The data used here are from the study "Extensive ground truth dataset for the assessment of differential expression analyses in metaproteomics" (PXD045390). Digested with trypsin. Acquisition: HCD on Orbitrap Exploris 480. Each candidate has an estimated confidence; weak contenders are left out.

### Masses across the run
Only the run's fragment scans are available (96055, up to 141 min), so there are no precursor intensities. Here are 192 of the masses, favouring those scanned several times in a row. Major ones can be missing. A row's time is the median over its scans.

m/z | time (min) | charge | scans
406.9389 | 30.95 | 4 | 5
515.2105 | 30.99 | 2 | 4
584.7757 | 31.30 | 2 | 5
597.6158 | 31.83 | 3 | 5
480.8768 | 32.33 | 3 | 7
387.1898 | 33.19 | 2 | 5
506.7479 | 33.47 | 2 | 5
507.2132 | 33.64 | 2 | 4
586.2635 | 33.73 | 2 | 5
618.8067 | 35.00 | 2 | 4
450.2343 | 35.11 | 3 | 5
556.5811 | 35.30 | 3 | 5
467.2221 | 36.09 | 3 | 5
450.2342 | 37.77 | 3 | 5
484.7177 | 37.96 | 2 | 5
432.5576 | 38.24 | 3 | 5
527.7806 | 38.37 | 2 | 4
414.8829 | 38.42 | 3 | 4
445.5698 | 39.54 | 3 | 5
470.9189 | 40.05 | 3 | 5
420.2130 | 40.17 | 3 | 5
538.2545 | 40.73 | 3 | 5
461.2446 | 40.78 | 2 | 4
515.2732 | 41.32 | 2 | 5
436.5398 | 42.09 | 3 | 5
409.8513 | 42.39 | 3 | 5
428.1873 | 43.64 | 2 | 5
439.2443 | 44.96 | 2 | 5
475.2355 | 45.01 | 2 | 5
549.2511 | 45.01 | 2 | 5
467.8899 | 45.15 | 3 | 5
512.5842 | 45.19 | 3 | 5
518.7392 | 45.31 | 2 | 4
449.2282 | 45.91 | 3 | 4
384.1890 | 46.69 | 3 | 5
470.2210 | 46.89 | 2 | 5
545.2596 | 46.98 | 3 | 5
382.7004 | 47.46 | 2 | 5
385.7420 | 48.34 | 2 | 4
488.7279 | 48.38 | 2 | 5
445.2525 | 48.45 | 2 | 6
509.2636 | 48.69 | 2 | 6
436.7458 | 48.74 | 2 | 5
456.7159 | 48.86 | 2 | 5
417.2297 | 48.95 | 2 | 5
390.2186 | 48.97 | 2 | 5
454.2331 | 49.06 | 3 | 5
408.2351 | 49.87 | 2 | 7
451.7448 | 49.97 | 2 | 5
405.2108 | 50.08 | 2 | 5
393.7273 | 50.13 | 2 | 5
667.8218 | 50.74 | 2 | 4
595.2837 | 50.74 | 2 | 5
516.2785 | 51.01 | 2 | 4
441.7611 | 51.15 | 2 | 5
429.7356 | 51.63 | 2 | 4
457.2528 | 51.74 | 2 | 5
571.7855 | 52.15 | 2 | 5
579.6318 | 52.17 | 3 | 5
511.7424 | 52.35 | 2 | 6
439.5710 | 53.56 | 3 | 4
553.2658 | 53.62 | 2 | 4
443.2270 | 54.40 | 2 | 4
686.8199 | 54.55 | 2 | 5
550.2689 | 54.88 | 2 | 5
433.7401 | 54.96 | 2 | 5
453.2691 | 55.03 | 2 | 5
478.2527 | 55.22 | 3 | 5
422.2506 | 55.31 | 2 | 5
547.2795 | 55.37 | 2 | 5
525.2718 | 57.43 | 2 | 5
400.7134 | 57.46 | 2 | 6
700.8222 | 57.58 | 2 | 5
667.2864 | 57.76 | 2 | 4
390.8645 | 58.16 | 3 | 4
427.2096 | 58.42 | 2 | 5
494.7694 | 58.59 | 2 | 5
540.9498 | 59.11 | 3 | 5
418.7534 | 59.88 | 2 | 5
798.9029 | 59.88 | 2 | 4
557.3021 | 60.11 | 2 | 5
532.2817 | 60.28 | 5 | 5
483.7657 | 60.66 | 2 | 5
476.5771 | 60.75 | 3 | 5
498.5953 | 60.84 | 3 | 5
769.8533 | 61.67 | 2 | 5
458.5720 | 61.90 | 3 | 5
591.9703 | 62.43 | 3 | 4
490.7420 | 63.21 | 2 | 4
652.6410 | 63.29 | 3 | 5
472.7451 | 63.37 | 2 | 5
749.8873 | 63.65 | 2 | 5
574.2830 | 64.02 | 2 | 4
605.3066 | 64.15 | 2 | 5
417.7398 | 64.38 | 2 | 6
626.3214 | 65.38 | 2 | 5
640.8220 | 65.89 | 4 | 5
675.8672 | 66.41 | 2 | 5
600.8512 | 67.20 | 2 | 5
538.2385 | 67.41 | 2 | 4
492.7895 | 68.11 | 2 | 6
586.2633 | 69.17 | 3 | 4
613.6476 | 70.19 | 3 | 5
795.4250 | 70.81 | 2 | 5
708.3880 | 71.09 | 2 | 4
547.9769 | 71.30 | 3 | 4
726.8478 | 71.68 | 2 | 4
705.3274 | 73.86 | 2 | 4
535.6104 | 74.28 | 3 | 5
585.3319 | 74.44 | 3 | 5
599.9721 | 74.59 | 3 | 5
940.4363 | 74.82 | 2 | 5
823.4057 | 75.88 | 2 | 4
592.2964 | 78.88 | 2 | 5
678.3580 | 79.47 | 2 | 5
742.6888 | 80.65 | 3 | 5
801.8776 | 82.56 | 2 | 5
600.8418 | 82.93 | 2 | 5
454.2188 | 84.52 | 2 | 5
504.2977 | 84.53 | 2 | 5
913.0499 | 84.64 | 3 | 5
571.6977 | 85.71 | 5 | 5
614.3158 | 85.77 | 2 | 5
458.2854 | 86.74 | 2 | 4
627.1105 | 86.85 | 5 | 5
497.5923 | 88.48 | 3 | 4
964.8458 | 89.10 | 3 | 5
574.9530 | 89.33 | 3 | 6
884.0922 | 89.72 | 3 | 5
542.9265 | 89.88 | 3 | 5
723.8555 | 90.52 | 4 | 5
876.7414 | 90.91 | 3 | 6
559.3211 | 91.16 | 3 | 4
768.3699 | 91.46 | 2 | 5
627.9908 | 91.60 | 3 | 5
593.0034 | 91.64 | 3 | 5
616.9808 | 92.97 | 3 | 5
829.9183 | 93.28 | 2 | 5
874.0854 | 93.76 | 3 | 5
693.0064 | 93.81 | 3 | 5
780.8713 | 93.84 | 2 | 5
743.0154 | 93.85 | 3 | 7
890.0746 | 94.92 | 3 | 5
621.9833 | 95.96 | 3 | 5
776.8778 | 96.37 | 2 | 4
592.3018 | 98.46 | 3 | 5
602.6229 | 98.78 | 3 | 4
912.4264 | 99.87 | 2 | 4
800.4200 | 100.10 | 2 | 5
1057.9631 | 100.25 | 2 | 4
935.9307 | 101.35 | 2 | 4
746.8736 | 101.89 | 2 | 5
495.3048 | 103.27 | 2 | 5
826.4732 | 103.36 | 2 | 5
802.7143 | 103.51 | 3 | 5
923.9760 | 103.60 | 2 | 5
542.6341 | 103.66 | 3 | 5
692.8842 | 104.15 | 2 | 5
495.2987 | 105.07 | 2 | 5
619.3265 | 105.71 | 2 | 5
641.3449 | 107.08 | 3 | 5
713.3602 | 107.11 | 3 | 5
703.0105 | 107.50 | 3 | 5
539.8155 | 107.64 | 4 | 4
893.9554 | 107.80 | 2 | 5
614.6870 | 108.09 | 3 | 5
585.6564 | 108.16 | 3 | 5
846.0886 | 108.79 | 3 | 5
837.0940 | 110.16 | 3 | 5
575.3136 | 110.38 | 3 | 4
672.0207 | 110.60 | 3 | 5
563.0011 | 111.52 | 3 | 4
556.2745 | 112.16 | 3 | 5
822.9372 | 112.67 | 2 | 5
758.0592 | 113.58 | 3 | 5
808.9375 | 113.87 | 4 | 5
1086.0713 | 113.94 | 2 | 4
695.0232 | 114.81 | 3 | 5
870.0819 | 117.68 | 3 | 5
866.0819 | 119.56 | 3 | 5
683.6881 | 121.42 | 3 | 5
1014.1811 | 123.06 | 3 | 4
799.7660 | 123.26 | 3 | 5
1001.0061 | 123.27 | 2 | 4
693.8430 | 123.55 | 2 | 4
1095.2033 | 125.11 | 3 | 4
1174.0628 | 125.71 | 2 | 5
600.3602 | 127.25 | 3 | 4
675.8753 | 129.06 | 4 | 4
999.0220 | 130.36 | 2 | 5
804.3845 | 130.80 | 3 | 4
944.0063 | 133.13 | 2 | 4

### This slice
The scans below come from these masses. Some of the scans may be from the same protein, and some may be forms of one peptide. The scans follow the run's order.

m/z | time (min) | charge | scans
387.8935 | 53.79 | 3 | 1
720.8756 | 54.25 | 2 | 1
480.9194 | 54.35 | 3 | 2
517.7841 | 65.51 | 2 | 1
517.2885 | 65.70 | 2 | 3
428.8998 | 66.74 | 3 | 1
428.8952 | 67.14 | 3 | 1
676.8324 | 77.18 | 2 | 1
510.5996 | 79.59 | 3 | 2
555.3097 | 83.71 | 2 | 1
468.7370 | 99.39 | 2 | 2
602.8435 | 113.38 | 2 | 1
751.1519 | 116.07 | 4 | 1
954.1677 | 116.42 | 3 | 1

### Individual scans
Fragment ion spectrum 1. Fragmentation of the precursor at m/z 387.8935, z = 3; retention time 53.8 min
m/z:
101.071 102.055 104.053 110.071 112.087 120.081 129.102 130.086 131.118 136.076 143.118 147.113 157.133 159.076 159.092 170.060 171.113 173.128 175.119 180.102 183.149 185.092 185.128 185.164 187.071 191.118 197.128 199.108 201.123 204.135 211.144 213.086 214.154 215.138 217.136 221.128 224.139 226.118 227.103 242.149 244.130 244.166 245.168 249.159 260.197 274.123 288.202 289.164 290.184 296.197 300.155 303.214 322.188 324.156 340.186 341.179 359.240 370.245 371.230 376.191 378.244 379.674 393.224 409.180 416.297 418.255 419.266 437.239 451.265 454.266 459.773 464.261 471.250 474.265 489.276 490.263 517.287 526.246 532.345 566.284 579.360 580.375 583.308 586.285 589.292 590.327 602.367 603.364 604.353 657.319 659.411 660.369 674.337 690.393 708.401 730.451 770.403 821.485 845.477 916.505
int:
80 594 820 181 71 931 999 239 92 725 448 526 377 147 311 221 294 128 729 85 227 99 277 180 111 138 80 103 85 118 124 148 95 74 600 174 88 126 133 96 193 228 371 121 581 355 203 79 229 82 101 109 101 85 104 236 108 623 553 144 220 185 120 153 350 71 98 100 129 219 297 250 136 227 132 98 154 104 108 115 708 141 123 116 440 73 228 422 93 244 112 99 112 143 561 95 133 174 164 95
Peaks accounted for: 102.06 (imm. E) | 112.09 (imm. R-NH3) | 129.10 (y1-H2O+) | 130.09 (y1-NH3+) | 136.08 (imm. Y) | 147.11 (y1+) | 226.12 (b2-H2O+) | 227.10 (b2-NH3+) | 244.13 (b2+) | 290.18 (y4++) | 303.21 (y2+) | 324.16 (b3-NH3+) | 340.19 (PLE internal) | 341.18 (b3+) | 416.30 (y3+) | 437.24 (b4-NH3+) | 451.27 (y7-NH3++) | 454.27 (b4+) | 459.77 (y7++) | 517.29 (y8++) | 566.28 (b5-NH3+) | 579.36 (y4+) | 583.31 (b5+) | 690.39 (y5-H2O+) | 708.40 (y5+) | 821.49 (y6+)
Putative peptide: KDPLEYLRK
Match confidence: 0.99
Next best: none close
Protein: Homoserine kinase (thrB, Q1MKH7, Rhizobium johnstonii)

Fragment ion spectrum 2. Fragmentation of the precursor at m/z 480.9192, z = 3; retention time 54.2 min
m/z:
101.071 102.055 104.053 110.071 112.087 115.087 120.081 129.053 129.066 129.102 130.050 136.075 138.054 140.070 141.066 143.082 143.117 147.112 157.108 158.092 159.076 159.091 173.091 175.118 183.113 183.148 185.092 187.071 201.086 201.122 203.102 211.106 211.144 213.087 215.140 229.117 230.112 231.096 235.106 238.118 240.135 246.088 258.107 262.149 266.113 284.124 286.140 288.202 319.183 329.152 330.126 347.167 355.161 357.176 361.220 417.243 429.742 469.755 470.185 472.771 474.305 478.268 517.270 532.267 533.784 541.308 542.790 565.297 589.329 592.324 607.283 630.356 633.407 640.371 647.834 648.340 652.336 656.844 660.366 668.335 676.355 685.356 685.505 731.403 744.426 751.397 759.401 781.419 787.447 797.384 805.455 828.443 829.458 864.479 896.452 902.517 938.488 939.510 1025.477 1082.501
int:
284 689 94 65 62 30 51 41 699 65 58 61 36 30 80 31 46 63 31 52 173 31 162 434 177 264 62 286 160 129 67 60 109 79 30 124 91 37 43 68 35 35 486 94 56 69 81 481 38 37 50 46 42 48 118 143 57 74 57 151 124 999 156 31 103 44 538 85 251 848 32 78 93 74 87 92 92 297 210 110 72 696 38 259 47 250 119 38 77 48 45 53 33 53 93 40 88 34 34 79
Peaks accounted for: 101.07 (a2+) | 102.06 (imm. E) | 112.09 (imm. R-NH3) | 129.07 (b2+) | 157.11 (y1-H2O+) | 158.09 (y1-NH3+) | 159.08 (GE-CO internal) | 175.12 (y1+) | 187.07 (GE internal) | 201.12 (EV-CO internal) | 211.11 (EV-H2O internal) | 229.12 (EV internal) | 230.11 (a3+) | 258.11 (b3+) | 266.11 (EPG-H2O internal) | 284.12 (EPG internal) | 286.14 (GEV internal) | 288.20 (y2+) | 357.18 (b4+) | 417.24 (y3+) | 429.74 (y7++) | 469.76 (y8-NH3++) | 478.27 (y8++) | 532.27 (y4+) | 533.78 (y9-H2O++) | 542.79 (y9++) | 592.32 (y10++) | 647.83 (y11-H2O++) | 648.34 (y11-H2O++ isotope) | 656.84 (y11++) | 668.34 (PGLRDE internal) | 676.36 (y12-H2O++) | 685.36 (y12++)
Putative peptide: AGEVEPGLRDEIR
Match confidence: 0.99
Next best: none close
Protein: Homoserine kinase (thrB, Q1MKH7, Rhizobium johnstonii)
Looks chimeric with: RGDIVVFR (2+, m/z 481.28): 541.31 (b5+) | 633.41 (y5+) | 640.37 (b6+) | 787.45 (b7+) | 805.46 (y7+)

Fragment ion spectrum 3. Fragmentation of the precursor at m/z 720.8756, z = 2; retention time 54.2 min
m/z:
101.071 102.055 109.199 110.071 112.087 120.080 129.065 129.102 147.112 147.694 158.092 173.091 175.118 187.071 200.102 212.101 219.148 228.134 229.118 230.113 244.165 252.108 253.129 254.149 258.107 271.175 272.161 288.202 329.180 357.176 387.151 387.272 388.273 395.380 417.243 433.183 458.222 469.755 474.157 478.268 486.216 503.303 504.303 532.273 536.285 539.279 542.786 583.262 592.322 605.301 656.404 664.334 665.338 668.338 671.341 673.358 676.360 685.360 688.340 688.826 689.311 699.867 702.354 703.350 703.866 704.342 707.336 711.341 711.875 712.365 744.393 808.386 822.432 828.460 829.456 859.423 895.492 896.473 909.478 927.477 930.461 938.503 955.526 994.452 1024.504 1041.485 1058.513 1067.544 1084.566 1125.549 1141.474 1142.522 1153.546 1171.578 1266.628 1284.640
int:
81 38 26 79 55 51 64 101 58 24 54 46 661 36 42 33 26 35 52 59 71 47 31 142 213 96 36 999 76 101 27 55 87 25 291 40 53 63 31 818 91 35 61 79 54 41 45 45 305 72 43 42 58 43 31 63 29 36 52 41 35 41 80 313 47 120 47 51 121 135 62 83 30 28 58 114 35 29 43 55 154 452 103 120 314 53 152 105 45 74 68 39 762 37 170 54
Same neutral mass as scan 2, in a different charge state and at about the same time. Recurring here: that scan's y1+, y2+, y3+, y4+, y8++, y9++, y10++ and y12++.
Peaks accounted for: 101.07 (a2+) | 102.06 (imm. E) | 112.09 (imm. R-NH3) | 129.07 (b2+) | 158.09 (y1-NH3+) | 175.12 (y1+) | 187.07 (GE internal) | 229.12 (EV internal) | 230.11 (a3+) | 258.11 (b3+) | 271.18 (y2-NH3+) | 288.20 (y2+) | 329.18 (a4+) | 357.18 (b4+) | 417.24 (y3+) | 458.22 (a5+) | 469.76 (y8-NH3++) | 478.27 (y8++) | 486.22 (b5+) | 532.27 (y4+) | 542.79 (y9++) | 583.26 (b6+) | 592.32 (y10++) | 668.34 (PGLRDE internal) | 671.34 (y5-NH3+) | 676.36 (y12-H2O++) | 685.36 (y12++) | 711.88 (p-H2O++) | 712.37 (p-NH3++) | 909.48 (b9+) | 938.50 (y8-NH3+) | 955.53 (y8+) | 1024.50 (b10+) | 1067.54 (y9-NH3+) | 1084.57 (y9+) | 1125.55 (a11+) | 1153.55 (b11+) | 1266.63 (b12+)
Putative peptide: AGEVEPGLRDEIR
Match confidence: 0.99
Next best: none close
Protein: Homoserine kinase (thrB, Q1MKH7, Rhizobium johnstonii)

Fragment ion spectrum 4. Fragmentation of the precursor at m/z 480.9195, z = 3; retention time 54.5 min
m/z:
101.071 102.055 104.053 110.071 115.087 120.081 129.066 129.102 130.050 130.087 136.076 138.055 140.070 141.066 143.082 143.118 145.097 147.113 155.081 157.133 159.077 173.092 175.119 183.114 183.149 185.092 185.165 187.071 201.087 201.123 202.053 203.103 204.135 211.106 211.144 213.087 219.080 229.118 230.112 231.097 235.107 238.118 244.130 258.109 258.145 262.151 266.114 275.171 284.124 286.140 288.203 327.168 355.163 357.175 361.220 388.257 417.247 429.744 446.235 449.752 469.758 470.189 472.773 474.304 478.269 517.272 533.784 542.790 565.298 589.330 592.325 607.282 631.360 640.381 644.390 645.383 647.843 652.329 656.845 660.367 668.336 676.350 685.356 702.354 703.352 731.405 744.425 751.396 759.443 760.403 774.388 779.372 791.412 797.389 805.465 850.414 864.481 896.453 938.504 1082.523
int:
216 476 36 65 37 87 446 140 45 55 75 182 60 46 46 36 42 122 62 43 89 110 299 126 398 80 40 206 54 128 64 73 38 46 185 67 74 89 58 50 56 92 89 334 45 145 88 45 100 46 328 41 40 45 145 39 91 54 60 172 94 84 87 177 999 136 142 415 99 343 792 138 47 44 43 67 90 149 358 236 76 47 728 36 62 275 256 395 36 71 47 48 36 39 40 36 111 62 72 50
Same neutral mass as scan 3, in a different charge state and at about the same time. The peaks in common include scan 3's b4+, y1+, y2+, y3+, y8++, y9++, y10++ and y12++.
Peaks accounted for: 101.07 (a2+) | 102.06 (imm. E) | 129.07 (b2+) | 155.08 (PG internal) | 159.08 (GE-CO internal) | 175.12 (y1+) | 187.07 (GE internal) | 201.12 (EV-CO internal) | 211.11 (EV-H2O internal) | 229.12 (EV internal) | 230.11 (a3+) | 258.11 (b3+) | 266.11 (EPG-H2O internal) | 284.12 (EPG internal) | 286.14 (GEV internal) | 288.20 (y2+) | 357.18 (b4+) | 417.25 (y3+) | 429.74 (y7++) | 446.24 (b9-H2O++) | 469.76 (y8-NH3++) | 478.27 (y8++) | 533.78 (y9-H2O++) | 542.79 (y9++) | 592.33 (y10++) | 647.84 (y11-H2O++) | 656.85 (y11++) | 668.34 (PGLRDE internal) | 676.35 (y12-H2O++) | 685.36 (y12++) | 938.50 (y8-NH3+)
Putative peptide: AGEVEPGLRDEIR
Match confidence: 0.99
Next best: none close
Protein: Homoserine kinase (thrB, Q1MKH7, Rhizobium johnstonii)

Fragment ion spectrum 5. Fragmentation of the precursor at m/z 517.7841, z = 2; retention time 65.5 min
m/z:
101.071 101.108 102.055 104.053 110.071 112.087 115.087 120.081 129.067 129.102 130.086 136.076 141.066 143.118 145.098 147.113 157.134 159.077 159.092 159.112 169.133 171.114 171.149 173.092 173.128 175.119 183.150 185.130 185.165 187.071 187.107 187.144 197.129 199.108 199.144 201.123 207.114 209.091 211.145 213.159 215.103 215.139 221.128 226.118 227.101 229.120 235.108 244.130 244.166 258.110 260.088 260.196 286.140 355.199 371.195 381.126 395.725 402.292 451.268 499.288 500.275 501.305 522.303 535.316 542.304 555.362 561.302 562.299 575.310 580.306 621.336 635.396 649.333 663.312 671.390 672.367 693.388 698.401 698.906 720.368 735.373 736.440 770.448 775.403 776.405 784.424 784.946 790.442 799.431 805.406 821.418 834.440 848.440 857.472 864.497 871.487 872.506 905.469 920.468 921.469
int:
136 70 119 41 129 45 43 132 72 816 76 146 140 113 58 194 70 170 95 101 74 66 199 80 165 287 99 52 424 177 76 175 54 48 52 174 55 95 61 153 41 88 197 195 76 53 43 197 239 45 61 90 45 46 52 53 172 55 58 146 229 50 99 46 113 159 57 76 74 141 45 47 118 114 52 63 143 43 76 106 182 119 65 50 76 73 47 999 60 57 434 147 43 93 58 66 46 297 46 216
Peaks accounted for: 101.11 (a1+) | 102.06 (imm. E) | 112.09 (imm. R-NH3) | 136.08 (imm. Y) | 175.12 (y1+) | 226.12 (b2-H2O+) | 227.10 (b2-NH3+) | 244.13 (b2+) | 395.73 (y6++) | 451.27 (y3+) | 562.30 (y4-H2O+) | 580.31 (y4+) | 693.39 (y5+) | 790.44 (y6+) | 905.47 (y7+)
Putative peptide: KDPLEYLR at M+1
Match confidence: 0.90
Next best: none close
Protein: Homoserine kinase (thrB, Q1MKH7, Rhizobium johnstonii)

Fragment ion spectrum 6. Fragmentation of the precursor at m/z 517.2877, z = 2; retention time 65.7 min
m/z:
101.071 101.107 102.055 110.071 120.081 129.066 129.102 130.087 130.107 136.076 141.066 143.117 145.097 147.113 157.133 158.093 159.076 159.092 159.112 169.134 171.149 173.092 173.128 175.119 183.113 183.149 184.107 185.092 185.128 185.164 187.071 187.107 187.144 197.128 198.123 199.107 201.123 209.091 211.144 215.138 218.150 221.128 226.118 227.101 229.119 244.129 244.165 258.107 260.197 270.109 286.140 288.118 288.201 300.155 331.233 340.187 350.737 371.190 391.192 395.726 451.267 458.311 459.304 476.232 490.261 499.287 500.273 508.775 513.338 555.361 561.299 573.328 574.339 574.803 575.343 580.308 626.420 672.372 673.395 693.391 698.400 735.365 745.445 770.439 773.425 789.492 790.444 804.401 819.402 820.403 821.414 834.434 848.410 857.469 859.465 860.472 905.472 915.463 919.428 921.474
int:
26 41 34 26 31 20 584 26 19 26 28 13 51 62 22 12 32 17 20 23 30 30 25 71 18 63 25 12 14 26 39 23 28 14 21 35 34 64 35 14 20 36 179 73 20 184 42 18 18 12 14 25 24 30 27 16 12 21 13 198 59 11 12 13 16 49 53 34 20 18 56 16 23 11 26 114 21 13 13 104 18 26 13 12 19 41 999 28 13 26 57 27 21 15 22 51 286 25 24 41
Compared with scan 1, this peptide measures about 128.10 Da lighter. The peaks in common include that scan's b2+. Shifted by that mass: that scan's y2+ to 175.12 (y1+ here), y3+ to 288.20 (y2+ here), y4+ to 451.27 (y3+ here), y5+ to 580.31 (y4+ here), y6+ to 693.39 (y5+ here).
Peaks accounted for: 101.11 (a1+) | 102.06 (imm. E) | 136.08 (imm. Y) | 158.09 (y1-NH3+) | 175.12 (y1+) | 183.15 (PL-CO internal) | 211.14 (PL internal) | 226.12 (b2-H2O+) | 227.10 (b2-NH3+) | 244.13 (b2+) | 288.20 (y2+) | 340.19 (PLE internal) | 395.73 (y6++) | 451.27 (y3+) | 508.78 (p-NH3++) | 580.31 (y4+) | 693.39 (y5+) | 773.43 (y6-NH3+) | 790.44 (y6+) | 905.47 (y7+)
Putative peptide: KDPLEYLR
Match confidence: 0.99
Next best: none close
Protein: Homoserine kinase (thrB, Q1MKH7, Rhizobium johnstonii)

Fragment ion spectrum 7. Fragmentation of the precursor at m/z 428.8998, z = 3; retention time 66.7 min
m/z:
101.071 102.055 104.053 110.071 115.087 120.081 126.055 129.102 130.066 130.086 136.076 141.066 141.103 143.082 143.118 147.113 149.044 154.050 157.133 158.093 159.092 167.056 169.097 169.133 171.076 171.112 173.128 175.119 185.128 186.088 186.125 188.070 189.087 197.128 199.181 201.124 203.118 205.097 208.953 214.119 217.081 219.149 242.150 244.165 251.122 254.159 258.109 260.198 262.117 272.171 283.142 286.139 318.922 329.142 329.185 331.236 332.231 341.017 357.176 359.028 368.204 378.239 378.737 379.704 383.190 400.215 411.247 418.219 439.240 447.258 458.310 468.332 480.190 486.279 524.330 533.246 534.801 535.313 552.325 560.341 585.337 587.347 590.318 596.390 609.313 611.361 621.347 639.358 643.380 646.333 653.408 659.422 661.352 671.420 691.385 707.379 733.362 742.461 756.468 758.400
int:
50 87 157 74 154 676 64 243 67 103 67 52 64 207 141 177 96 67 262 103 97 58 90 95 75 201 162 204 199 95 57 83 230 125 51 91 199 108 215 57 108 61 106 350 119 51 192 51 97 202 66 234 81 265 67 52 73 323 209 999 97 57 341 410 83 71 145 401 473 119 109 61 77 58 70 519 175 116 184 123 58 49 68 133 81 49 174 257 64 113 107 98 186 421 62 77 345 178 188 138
Peaks accounted for: 158.09 (y1-NH3+) | 159.09 (imm. W) | 175.12 (y1+) | 254.16 (b2+) | 368.20 (b3+) | 411.25 (a4+) | 418.22 (y3+) | 439.24 (b4+) | 524.33 (a5+) | 533.25 (y4+) | 552.33 (b5+) | 611.36 (a6+) | 621.35 (b6-H2O+) | 639.36 (b6+) | 646.33 (y5+) | 733.36 (y6+)
Putative peptide: RPNALSIDGWR
Match confidence: 0.99
Next best: none close
Protein: Homoserine kinase (thrB, Q1MKH7, Rhizobium johnstonii)
Looks chimeric with: LAGGVAVIR (2+, m/z 428.27): 185.13 (b2+) | 242.15 (b3+) | 458.31 (y4+) | 671.42 (y7+) | 742.46 (y8+)

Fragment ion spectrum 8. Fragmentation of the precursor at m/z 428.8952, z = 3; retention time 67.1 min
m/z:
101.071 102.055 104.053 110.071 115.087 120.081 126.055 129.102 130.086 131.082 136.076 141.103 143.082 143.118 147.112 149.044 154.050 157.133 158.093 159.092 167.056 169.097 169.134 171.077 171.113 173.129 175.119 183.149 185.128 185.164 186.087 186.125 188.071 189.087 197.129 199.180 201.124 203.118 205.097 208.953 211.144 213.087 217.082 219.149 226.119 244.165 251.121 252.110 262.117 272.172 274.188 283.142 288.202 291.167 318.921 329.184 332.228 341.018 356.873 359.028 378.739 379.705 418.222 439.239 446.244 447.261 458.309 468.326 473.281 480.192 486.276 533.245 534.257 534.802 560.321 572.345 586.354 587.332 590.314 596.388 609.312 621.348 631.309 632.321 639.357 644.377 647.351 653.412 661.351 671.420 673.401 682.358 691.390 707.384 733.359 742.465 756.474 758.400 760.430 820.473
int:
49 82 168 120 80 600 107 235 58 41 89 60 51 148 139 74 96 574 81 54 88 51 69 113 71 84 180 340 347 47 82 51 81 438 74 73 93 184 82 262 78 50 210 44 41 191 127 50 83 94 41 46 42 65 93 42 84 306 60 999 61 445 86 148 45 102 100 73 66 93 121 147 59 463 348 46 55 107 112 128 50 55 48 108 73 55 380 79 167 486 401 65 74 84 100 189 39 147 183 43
The same precursor as scan 7 and at about the same time. Recurring here: scan 7's b4+, b6+, y1+, y3+, y4+ and y6+.
Peaks accounted for: 158.09 (y1-NH3+) | 159.09 (imm. W) | 175.12 (y1+) | 418.22 (y3+) | 439.24 (b4+) | 533.25 (y4+) | 621.35 (b6-H2O+) | 639.36 (b6+) | 733.36 (y6+)
Putative peptide: RPNALSIDGWR
Match confidence: 0.85
Next best: none close
Protein: Homoserine kinase (thrB, Q1MKH7, Rhizobium johnstonii)

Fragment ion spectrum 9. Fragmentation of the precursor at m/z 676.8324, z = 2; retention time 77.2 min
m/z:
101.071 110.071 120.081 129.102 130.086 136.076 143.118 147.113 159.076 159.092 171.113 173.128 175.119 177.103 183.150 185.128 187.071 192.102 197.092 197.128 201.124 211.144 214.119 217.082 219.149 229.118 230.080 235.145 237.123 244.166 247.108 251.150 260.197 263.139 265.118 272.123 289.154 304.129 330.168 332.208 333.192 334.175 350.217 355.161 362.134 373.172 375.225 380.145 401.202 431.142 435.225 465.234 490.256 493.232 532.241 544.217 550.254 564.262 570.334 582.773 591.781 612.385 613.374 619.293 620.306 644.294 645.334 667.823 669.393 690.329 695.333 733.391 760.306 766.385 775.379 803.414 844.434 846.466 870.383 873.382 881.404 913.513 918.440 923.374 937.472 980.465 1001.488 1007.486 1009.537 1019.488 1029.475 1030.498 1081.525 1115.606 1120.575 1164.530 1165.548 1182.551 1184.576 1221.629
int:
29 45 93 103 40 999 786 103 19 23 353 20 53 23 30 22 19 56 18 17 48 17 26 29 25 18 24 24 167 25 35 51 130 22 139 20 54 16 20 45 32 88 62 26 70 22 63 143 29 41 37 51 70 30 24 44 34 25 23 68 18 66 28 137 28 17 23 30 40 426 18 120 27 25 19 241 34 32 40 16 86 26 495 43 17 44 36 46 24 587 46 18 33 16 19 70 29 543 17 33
Peaks accounted for: 129.10 (y1-H2O+) | 130.09 (y1-NH3+) | 136.08 (imm. Y) | 143.12 (a2+) | 147.11 (y1+) | 171.11 (b2+) | 185.13 (IA internal) | 201.12 (DI-CO internal) | 217.08 (TD internal) | 229.12 (DI internal) | 235.15 (VY-CO internal) | 237.12 (YT-CO internal) | 247.11 (YT-H2O internal) | 260.20 (y2+) | 263.14 (VY internal) | 265.12 (YT internal) | 330.17 (TDI internal) | 334.18 (b3+) | 362.13 (YTD-H2O internal) | 375.23 (y3+) | 380.15 (YTD internal) | 401.20 (TDIA internal) | 431.14 (AEDD internal) | 435.23 (b4+) | 493.23 (YTDI internal) | 532.24 (b5-H2O+) | 550.25 (b5+) | 582.77 (y10-H2O++) | 591.78 (y10++) | 619.29 (y5+) | 667.82 (p-H2O++) | 690.33 (y6+) | 803.41 (y7+) | 918.44 (y8+) | 1019.49 (y9+) | 1164.53 (y10-H2O+) | 1182.55 (y10+)
Putative peptide: AVYTDIAEDDLK
Match confidence: 0.99
Next best: none close
Protein: Homoserine kinase (thrB, Q1MKH7, Rhizobium johnstonii)

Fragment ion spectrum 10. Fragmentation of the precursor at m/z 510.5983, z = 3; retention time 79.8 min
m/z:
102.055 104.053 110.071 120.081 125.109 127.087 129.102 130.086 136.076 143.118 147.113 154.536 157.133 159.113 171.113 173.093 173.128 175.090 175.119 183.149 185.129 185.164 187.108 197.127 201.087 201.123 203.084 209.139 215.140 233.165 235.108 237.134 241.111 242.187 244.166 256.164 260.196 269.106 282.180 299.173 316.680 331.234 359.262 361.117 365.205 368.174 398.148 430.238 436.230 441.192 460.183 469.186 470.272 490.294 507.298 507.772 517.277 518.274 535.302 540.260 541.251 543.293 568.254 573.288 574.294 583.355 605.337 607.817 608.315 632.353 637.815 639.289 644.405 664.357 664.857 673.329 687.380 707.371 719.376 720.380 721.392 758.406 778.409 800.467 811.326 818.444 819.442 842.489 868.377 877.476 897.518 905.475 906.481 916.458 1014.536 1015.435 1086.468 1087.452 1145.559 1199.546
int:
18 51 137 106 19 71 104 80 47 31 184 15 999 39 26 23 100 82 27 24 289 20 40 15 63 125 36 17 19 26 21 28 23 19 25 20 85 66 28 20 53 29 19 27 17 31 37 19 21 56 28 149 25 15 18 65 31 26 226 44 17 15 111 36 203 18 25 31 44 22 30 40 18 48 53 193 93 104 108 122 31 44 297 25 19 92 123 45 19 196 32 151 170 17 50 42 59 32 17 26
Peaks accounted for: 102.06 (imm. E) | 104.05 (imm. M) | 110.07 (imm. H) | 120.08 (imm. F) | 129.10 (y1-H2O+) | 130.09 (y1-NH3+) | 143.12 (VA-CO internal) | 147.11 (y1+) | 157.13 (a2+) | 171.11 (VA internal) | 173.09 (AE-CO internal) | 185.13 (b2+) | 201.09 (AE internal) | 209.14 (HV-CO internal) | 237.13 (HV internal) | 241.11 (MH-CO internal) | 242.19 (y2-H2O+) | 256.16 (b3+) | 260.20 (y2+) | 269.11 (MH internal) | 331.23 (y3+) | 368.17 (MHV internal) | 398.15 (EMH internal) | 430.24 (y9-H2O++) | 469.19 (AEMH internal) | 507.77 (y10++) | 573.29 (y11++) | 637.82 (y12++) | 673.33 (y13++) | 707.37 (y7+) | 778.41 (y8+) | 877.48 (y9+) | 1014.54 (y10+) | 1145.56 (y11+) | 1199.55 (b12+)
Putative peptide: ALAEMHVAGDGFALK
Match confidence: 0.99
Next best: none close
Protein: Homoserine kinase (thrB, Q1MKH7, Rhizobium johnstonii)
Looks chimeric with: LSVNDMVIK (2+, m/z 509.78): 201.12 (b2+) | 359.26 (y3+) | 719.38 (y6+) | 818.44 (y7+) | 905.48 (y8+)

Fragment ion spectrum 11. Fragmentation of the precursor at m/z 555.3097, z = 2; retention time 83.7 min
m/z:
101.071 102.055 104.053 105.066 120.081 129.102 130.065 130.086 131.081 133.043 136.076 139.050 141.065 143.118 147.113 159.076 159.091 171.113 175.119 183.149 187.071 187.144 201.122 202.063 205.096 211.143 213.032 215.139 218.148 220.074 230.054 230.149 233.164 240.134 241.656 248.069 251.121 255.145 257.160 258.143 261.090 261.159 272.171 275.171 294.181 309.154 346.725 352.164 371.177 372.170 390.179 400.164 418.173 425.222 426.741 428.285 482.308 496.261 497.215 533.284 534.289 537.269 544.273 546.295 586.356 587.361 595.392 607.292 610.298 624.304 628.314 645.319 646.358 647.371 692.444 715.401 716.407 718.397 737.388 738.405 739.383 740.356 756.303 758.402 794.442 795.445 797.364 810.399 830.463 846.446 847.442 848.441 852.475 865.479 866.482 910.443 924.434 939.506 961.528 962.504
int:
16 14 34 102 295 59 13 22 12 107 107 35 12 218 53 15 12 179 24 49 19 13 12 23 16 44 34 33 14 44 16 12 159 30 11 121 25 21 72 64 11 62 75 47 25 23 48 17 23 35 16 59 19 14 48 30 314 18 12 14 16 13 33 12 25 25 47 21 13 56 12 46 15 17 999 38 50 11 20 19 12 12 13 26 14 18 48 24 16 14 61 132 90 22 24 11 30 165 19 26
Peaks accounted for: 133.04 (imm. C(cam)) | 143.12 (a2+) | 171.11 (b2+) | 175.12 (y1+) | 183.15 (PL-CO internal) | 201.12 (LS internal) | 211.14 (PL internal) | 220.07 (SC[Carbamidomethyl]-CO internal) | 230.15 (a3+) | 240.13 (b3-H2O+) | 248.07 (SC[Carbamidomethyl] internal) | 255.15 (y2-NH3+) | 258.14 (b3+) | 272.17 (y2+) | 346.73 (y6++) | 390.18 (a4+) | 400.16 (b4-H2O+) | 418.17 (b4+) | 426.74 (y7++) | 482.31 (y4+) | 497.22 (b5-H2O+) | 595.39 (y5+) | 610.30 (b6-H2O+) | 628.31 (b6+) | 692.44 (y6+) | 852.48 (y7+) | 939.51 (y8+)
Putative peptide: GLSC[Carbamidomethyl]PLPLPR
Match confidence: 0.99
Next best: none close
Protein: Homoserine kinase (thrB, Q1MKH7, Rhizobium johnstonii)
Looks chimeric with: ADNWQAMFK (2+, m/z 555.75): 147.11 (y1+) | 187.07 (b2+) | 294.18 (y2+) | 425.22 (y3+) | 496.26 (y4+) | 810.40 (y6+) | 924.43 (y7+)

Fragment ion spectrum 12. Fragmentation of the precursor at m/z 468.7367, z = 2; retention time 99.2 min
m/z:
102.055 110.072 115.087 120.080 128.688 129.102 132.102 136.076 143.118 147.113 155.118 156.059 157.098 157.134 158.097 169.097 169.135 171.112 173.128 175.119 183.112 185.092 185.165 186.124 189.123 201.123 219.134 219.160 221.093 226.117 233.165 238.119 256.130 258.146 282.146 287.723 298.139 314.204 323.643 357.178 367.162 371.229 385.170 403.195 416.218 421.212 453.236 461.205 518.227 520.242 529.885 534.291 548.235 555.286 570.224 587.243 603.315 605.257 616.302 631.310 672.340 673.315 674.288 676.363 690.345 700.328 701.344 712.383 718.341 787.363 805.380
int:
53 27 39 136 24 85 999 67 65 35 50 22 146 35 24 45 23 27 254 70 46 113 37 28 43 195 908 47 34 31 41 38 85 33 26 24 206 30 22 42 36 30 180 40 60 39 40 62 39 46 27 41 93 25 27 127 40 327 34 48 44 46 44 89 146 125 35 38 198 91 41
Peaks accounted for: 102.06 (imm. E) | 132.10 (y1+) | 136.08 (imm. Y) | 143.12 (GL-CO internal) | 157.10 (a2+) | 169.10 (PA internal) | 171.11 (GL internal) | 185.09 (b2+) | 201.12 (y2-H2O+) | 219.13 (y2+) | 221.09 (YG internal) | 238.12 (b3-H2O+) | 256.13 (b3+) | 258.15 (GLS internal) | 298.14 (PAE internal) | 314.20 (y3-H2O+) | 357.18 (a4+) | 367.16 (b4-H2O+) | 371.23 (y4-H2O+) | 385.17 (b4+) | 461.21 (PAEY internal) | 518.23 (PAEYG internal) | 520.24 (a5+) | 534.29 (y5-H2O+) | 548.24 (b5+) | 587.24 (b6-H2O+) | 605.26 (b6+) | 631.31 (PAEYGL internal) | 690.35 (a7+) | 700.33 (b7-H2O+) | 718.34 (b7+) | 787.36 (b8-H2O+) | 805.38 (b8+)
Putative peptide: SPAEYGLSL
Match confidence: 0.99
Next best: none close
Protein: Homoserine kinase (thrB, Q1MKH7, Rhizobium johnstonii)

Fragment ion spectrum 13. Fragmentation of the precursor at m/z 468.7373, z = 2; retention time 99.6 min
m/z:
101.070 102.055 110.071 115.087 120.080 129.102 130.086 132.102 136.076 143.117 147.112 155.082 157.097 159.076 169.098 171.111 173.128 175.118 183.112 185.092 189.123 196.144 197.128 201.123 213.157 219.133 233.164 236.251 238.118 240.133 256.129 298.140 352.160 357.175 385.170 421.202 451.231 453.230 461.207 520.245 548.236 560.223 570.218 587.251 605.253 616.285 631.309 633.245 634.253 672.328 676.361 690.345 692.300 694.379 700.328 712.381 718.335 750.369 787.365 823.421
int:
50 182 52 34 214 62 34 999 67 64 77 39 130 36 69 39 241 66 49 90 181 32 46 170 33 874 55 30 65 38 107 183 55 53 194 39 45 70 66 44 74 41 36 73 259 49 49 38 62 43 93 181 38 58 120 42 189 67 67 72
Same precursor as scan 12 and at about the same time. Recurring here: scan 12's b2+, b3+, b4+, b5+, b6+, b7+, y1+ and y2+.
Peaks accounted for: 102.06 (imm. E) | 132.10 (y1+) | 136.08 (imm. Y) | 143.12 (GL-CO internal) | 157.10 (a2+) | 169.10 (PA internal) | 171.11 (GL internal) | 185.09 (b2+) | 201.12 (y2-H2O+) | 219.13 (y2+) | 238.12 (b3-H2O+) | 256.13 (b3+) | 298.14 (PAE internal) | 357.18 (a4+) | 385.17 (b4+) | 548.24 (b5+) | 587.25 (b6-H2O+) | 605.25 (b6+) | 631.31 (PAEYGL internal) | 690.35 (a7+) | 700.33 (b7-H2O+) | 718.34 (b7+) | 787.37 (b8-H2O+)
Putative peptide: SPAEYGLSL
Match confidence: 0.99
Next best: none close
Protein: Homoserine kinase (thrB, Q1MKH7, Rhizobium johnstonii)

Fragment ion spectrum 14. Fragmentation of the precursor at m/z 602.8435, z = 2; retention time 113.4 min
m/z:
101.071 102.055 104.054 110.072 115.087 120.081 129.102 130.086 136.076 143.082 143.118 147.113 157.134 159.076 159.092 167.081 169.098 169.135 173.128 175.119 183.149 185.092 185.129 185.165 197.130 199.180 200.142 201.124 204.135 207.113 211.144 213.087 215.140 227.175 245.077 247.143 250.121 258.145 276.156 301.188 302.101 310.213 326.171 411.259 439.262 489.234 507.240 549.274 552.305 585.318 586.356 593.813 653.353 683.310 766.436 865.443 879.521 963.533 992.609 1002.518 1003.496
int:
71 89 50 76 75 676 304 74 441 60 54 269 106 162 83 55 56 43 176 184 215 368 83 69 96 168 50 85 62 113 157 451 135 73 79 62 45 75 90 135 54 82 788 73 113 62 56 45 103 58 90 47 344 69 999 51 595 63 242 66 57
Peaks accounted for: 102.06 (imm. E) | 129.10 (y1-H2O+) | 130.09 (y1-NH3+) | 136.08 (imm. Y) | 147.11 (y1+) | 183.15 (PL-CO internal) | 185.09 (a2+) | 197.13 (LT-H2O internal) | 199.18 (LI-CO internal) | 211.14 (PL internal) | 213.09 (b2+) | 215.14 (LT internal) | 227.18 (LI internal) | 258.15 (y2-H2O+) | 276.16 (y2+) | 326.17 (b3+) | 552.31 (y4+) | 653.35 (y5+) | 766.44 (y6+) | 879.52 (y7+) | 992.61 (y8+)
Putative peptide: DPLILTLYEK
Match confidence: 0.99
Next best: none close
Protein: Homoserine kinase (thrB, Q1MKH7, Rhizobium johnstonii)

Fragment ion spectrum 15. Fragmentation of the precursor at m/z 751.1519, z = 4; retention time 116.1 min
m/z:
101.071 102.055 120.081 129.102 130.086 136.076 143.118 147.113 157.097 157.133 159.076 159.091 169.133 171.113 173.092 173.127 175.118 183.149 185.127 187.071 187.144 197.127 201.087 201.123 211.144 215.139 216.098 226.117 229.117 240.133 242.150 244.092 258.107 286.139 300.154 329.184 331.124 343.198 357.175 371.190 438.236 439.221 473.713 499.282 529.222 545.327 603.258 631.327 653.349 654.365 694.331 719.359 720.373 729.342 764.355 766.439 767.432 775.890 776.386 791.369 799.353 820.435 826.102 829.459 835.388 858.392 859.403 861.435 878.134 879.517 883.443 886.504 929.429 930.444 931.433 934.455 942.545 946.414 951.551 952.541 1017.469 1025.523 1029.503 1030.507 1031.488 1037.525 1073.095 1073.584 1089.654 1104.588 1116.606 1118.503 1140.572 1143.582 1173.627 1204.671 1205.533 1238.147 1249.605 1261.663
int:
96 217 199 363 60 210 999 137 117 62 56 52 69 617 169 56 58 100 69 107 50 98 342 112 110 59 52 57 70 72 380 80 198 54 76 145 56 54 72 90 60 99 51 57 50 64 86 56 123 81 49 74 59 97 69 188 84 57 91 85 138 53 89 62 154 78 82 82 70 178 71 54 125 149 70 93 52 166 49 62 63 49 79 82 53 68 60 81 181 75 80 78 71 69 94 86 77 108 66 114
Compared with scan 14, this peptide measures about 1796.91 Da heavier. Shared peaks include scan 14's y1+, y5+, y6+ and y7+.
Peaks accounted for: 102.06 (imm. E) | 120.08 (imm. F) | 129.10 (y1-H2O+) | 130.09 (y1-NH3+) | 136.08 (imm. Y) | 143.12 (a2+) | 147.11 (y1+) | 171.11 (b2+) | 242.15 (b3+) | 258.11 (AEG internal) | 286.14 (EGV internal) | 331.12 (ENS internal) | 343.20 (a4+) | 357.18 (AEGV internal) | 371.19 (b4+) | 439.22 (y3+) | 545.33 (y9++) | 653.35 (y5+) | 766.44 (y6+) | 829.46 (y14++) | 879.52 (y7+) | 942.55 (y16++) | 1073.10 (y18++) | 1089.65 (y9+) | 1116.61 (y19++) | 1118.50 (b11+) | 1173.63 (y20++) | 1204.67 (y10+) | 1238.15 (y21++)
Putative peptide: GIAEGVENSNFLLHTSKDPLILTLYEK
Match confidence: 0.99
Next best: none close
Protein: Homoserine kinase (thrB, Q1MKH7, Rhizobium johnstonii)

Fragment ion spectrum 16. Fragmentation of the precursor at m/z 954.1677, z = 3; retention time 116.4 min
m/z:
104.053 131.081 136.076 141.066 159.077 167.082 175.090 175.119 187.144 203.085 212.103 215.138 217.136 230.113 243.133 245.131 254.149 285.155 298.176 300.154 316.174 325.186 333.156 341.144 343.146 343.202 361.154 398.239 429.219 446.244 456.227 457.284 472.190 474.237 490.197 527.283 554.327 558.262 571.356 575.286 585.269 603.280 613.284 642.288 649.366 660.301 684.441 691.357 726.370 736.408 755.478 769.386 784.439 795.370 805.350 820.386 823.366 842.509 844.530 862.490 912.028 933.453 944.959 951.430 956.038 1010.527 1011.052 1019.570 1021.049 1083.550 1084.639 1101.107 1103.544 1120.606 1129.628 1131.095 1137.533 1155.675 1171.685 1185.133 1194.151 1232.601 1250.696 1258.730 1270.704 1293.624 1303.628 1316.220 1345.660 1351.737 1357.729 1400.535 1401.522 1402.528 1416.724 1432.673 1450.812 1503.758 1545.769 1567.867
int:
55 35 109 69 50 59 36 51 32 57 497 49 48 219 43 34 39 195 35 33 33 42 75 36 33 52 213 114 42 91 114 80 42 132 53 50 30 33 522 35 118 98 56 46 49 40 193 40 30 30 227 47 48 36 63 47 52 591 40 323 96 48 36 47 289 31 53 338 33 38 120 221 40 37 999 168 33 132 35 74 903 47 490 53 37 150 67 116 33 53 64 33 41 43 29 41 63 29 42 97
Peaks accounted for: 104.05 (imm. M) | 131.08 (a2+) | 136.08 (imm. Y) | 141.07 (b2-H2O+) | 159.08 (b2+) | 175.09 (AM-CO internal) | 175.12 (y1+) | 203.09 (AM internal) | 212.10 (b3-H2O+) | 215.14 (LE-CO internal) | 217.14 (ML-CO internal) | 230.11 (b3+) | 243.13 (LE internal) | 245.13 (ML internal) | 298.18 (PLS internal) | 300.15 (LEG internal) | 343.15 (b4-H2O+) | 361.15 (b4+) | 446.24 (a5+) | 456.23 (b5-H2O+) | 457.28 (y4-NH3+) | 474.24 (b5+) | 554.33 (y5-NH3+) | 571.36 (y5+) | 575.29 (a6+) | 585.27 (b6-H2O+) | 603.28 (b6+) | 613.28 (PLSDAE internal) | 642.29 (b7-H2O+) | 660.30 (b7+) | 684.44 (y6+) | 755.48 (y7+) | 784.44 (y15++) | 795.37 (a8+) | 805.35 (b8-H2O+) | 823.37 (b8+) | 842.51 (y8+) | 862.49 (y16++) | 912.03 (y17++) | 944.96 (b18-NH3++) | 951.43 (b9+) | 1011.05 (y19-NH3++) | 1019.57 (y19++) | 1084.64 (y10+) | 1101.11 (y20++) | 1120.61 (y21-H2O++) | 1129.63 (y21++) | 1137.53 (b11+) | 1155.68 (y11+) | 1185.13 (y22-H2O++) | 1194.15 (y22++) | 1250.70 (y23++) | 1270.70 (y12+) | 1293.62 (b12+) | 1316.22 (y24++) | 1351.74 (y25++) | 1357.73 (y13+) | 1503.76 (b14+) | 1567.87 (y15+)
Putative peptide: GTAMLEGYQSVRPLSDAEISALPVLSR
Match confidence: 0.99
Next best: none close
Protein: Homoserine kinase (thrB, Q1MKH7, Rhizobium johnstonii)

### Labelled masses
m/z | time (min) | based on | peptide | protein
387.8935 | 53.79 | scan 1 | KDPLEYLRK | thrB
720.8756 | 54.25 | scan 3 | AGEVEPGLRDEIR | thrB
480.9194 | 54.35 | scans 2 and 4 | AGEVEPGLRDEIR | thrB
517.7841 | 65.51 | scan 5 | KDPLEYLR at M+1 | thrB
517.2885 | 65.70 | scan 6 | KDPLEYLR | thrB
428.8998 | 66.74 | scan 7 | RPNALSIDGWR | thrB
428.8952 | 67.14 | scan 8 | RPNALSIDGWR | thrB
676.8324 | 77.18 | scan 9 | AVYTDIAEDDLK | thrB
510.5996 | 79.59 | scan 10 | ALAEMHVAGDGFALK | thrB
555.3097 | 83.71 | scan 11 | GLSC[Carbamidomethyl]PLPLPR | thrB
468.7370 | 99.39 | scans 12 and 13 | SPAEYGLSL | thrB
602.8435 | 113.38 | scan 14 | DPLILTLYEK | thrB
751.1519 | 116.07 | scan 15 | GIAEGVENSNFLLHTSKDPLILTLYEK | thrB
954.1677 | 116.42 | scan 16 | GTAMLEGYQSVRPLSDAEISALPVLSR | thrB

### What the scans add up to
- Scans 1, 2, 3, 4, 5, 6, 7, 8, 9, 10, 11, 12, 13, 14, 15 and 16: 11 peptides of Homoserine kinase (thrB, Q1MKH7, Rhizobium johnstonii). These scans cover residues 2-13, 29-55, 76-85, 124-149, 159-171, 244-270, 296-304 and 313-321 of its 321 residues.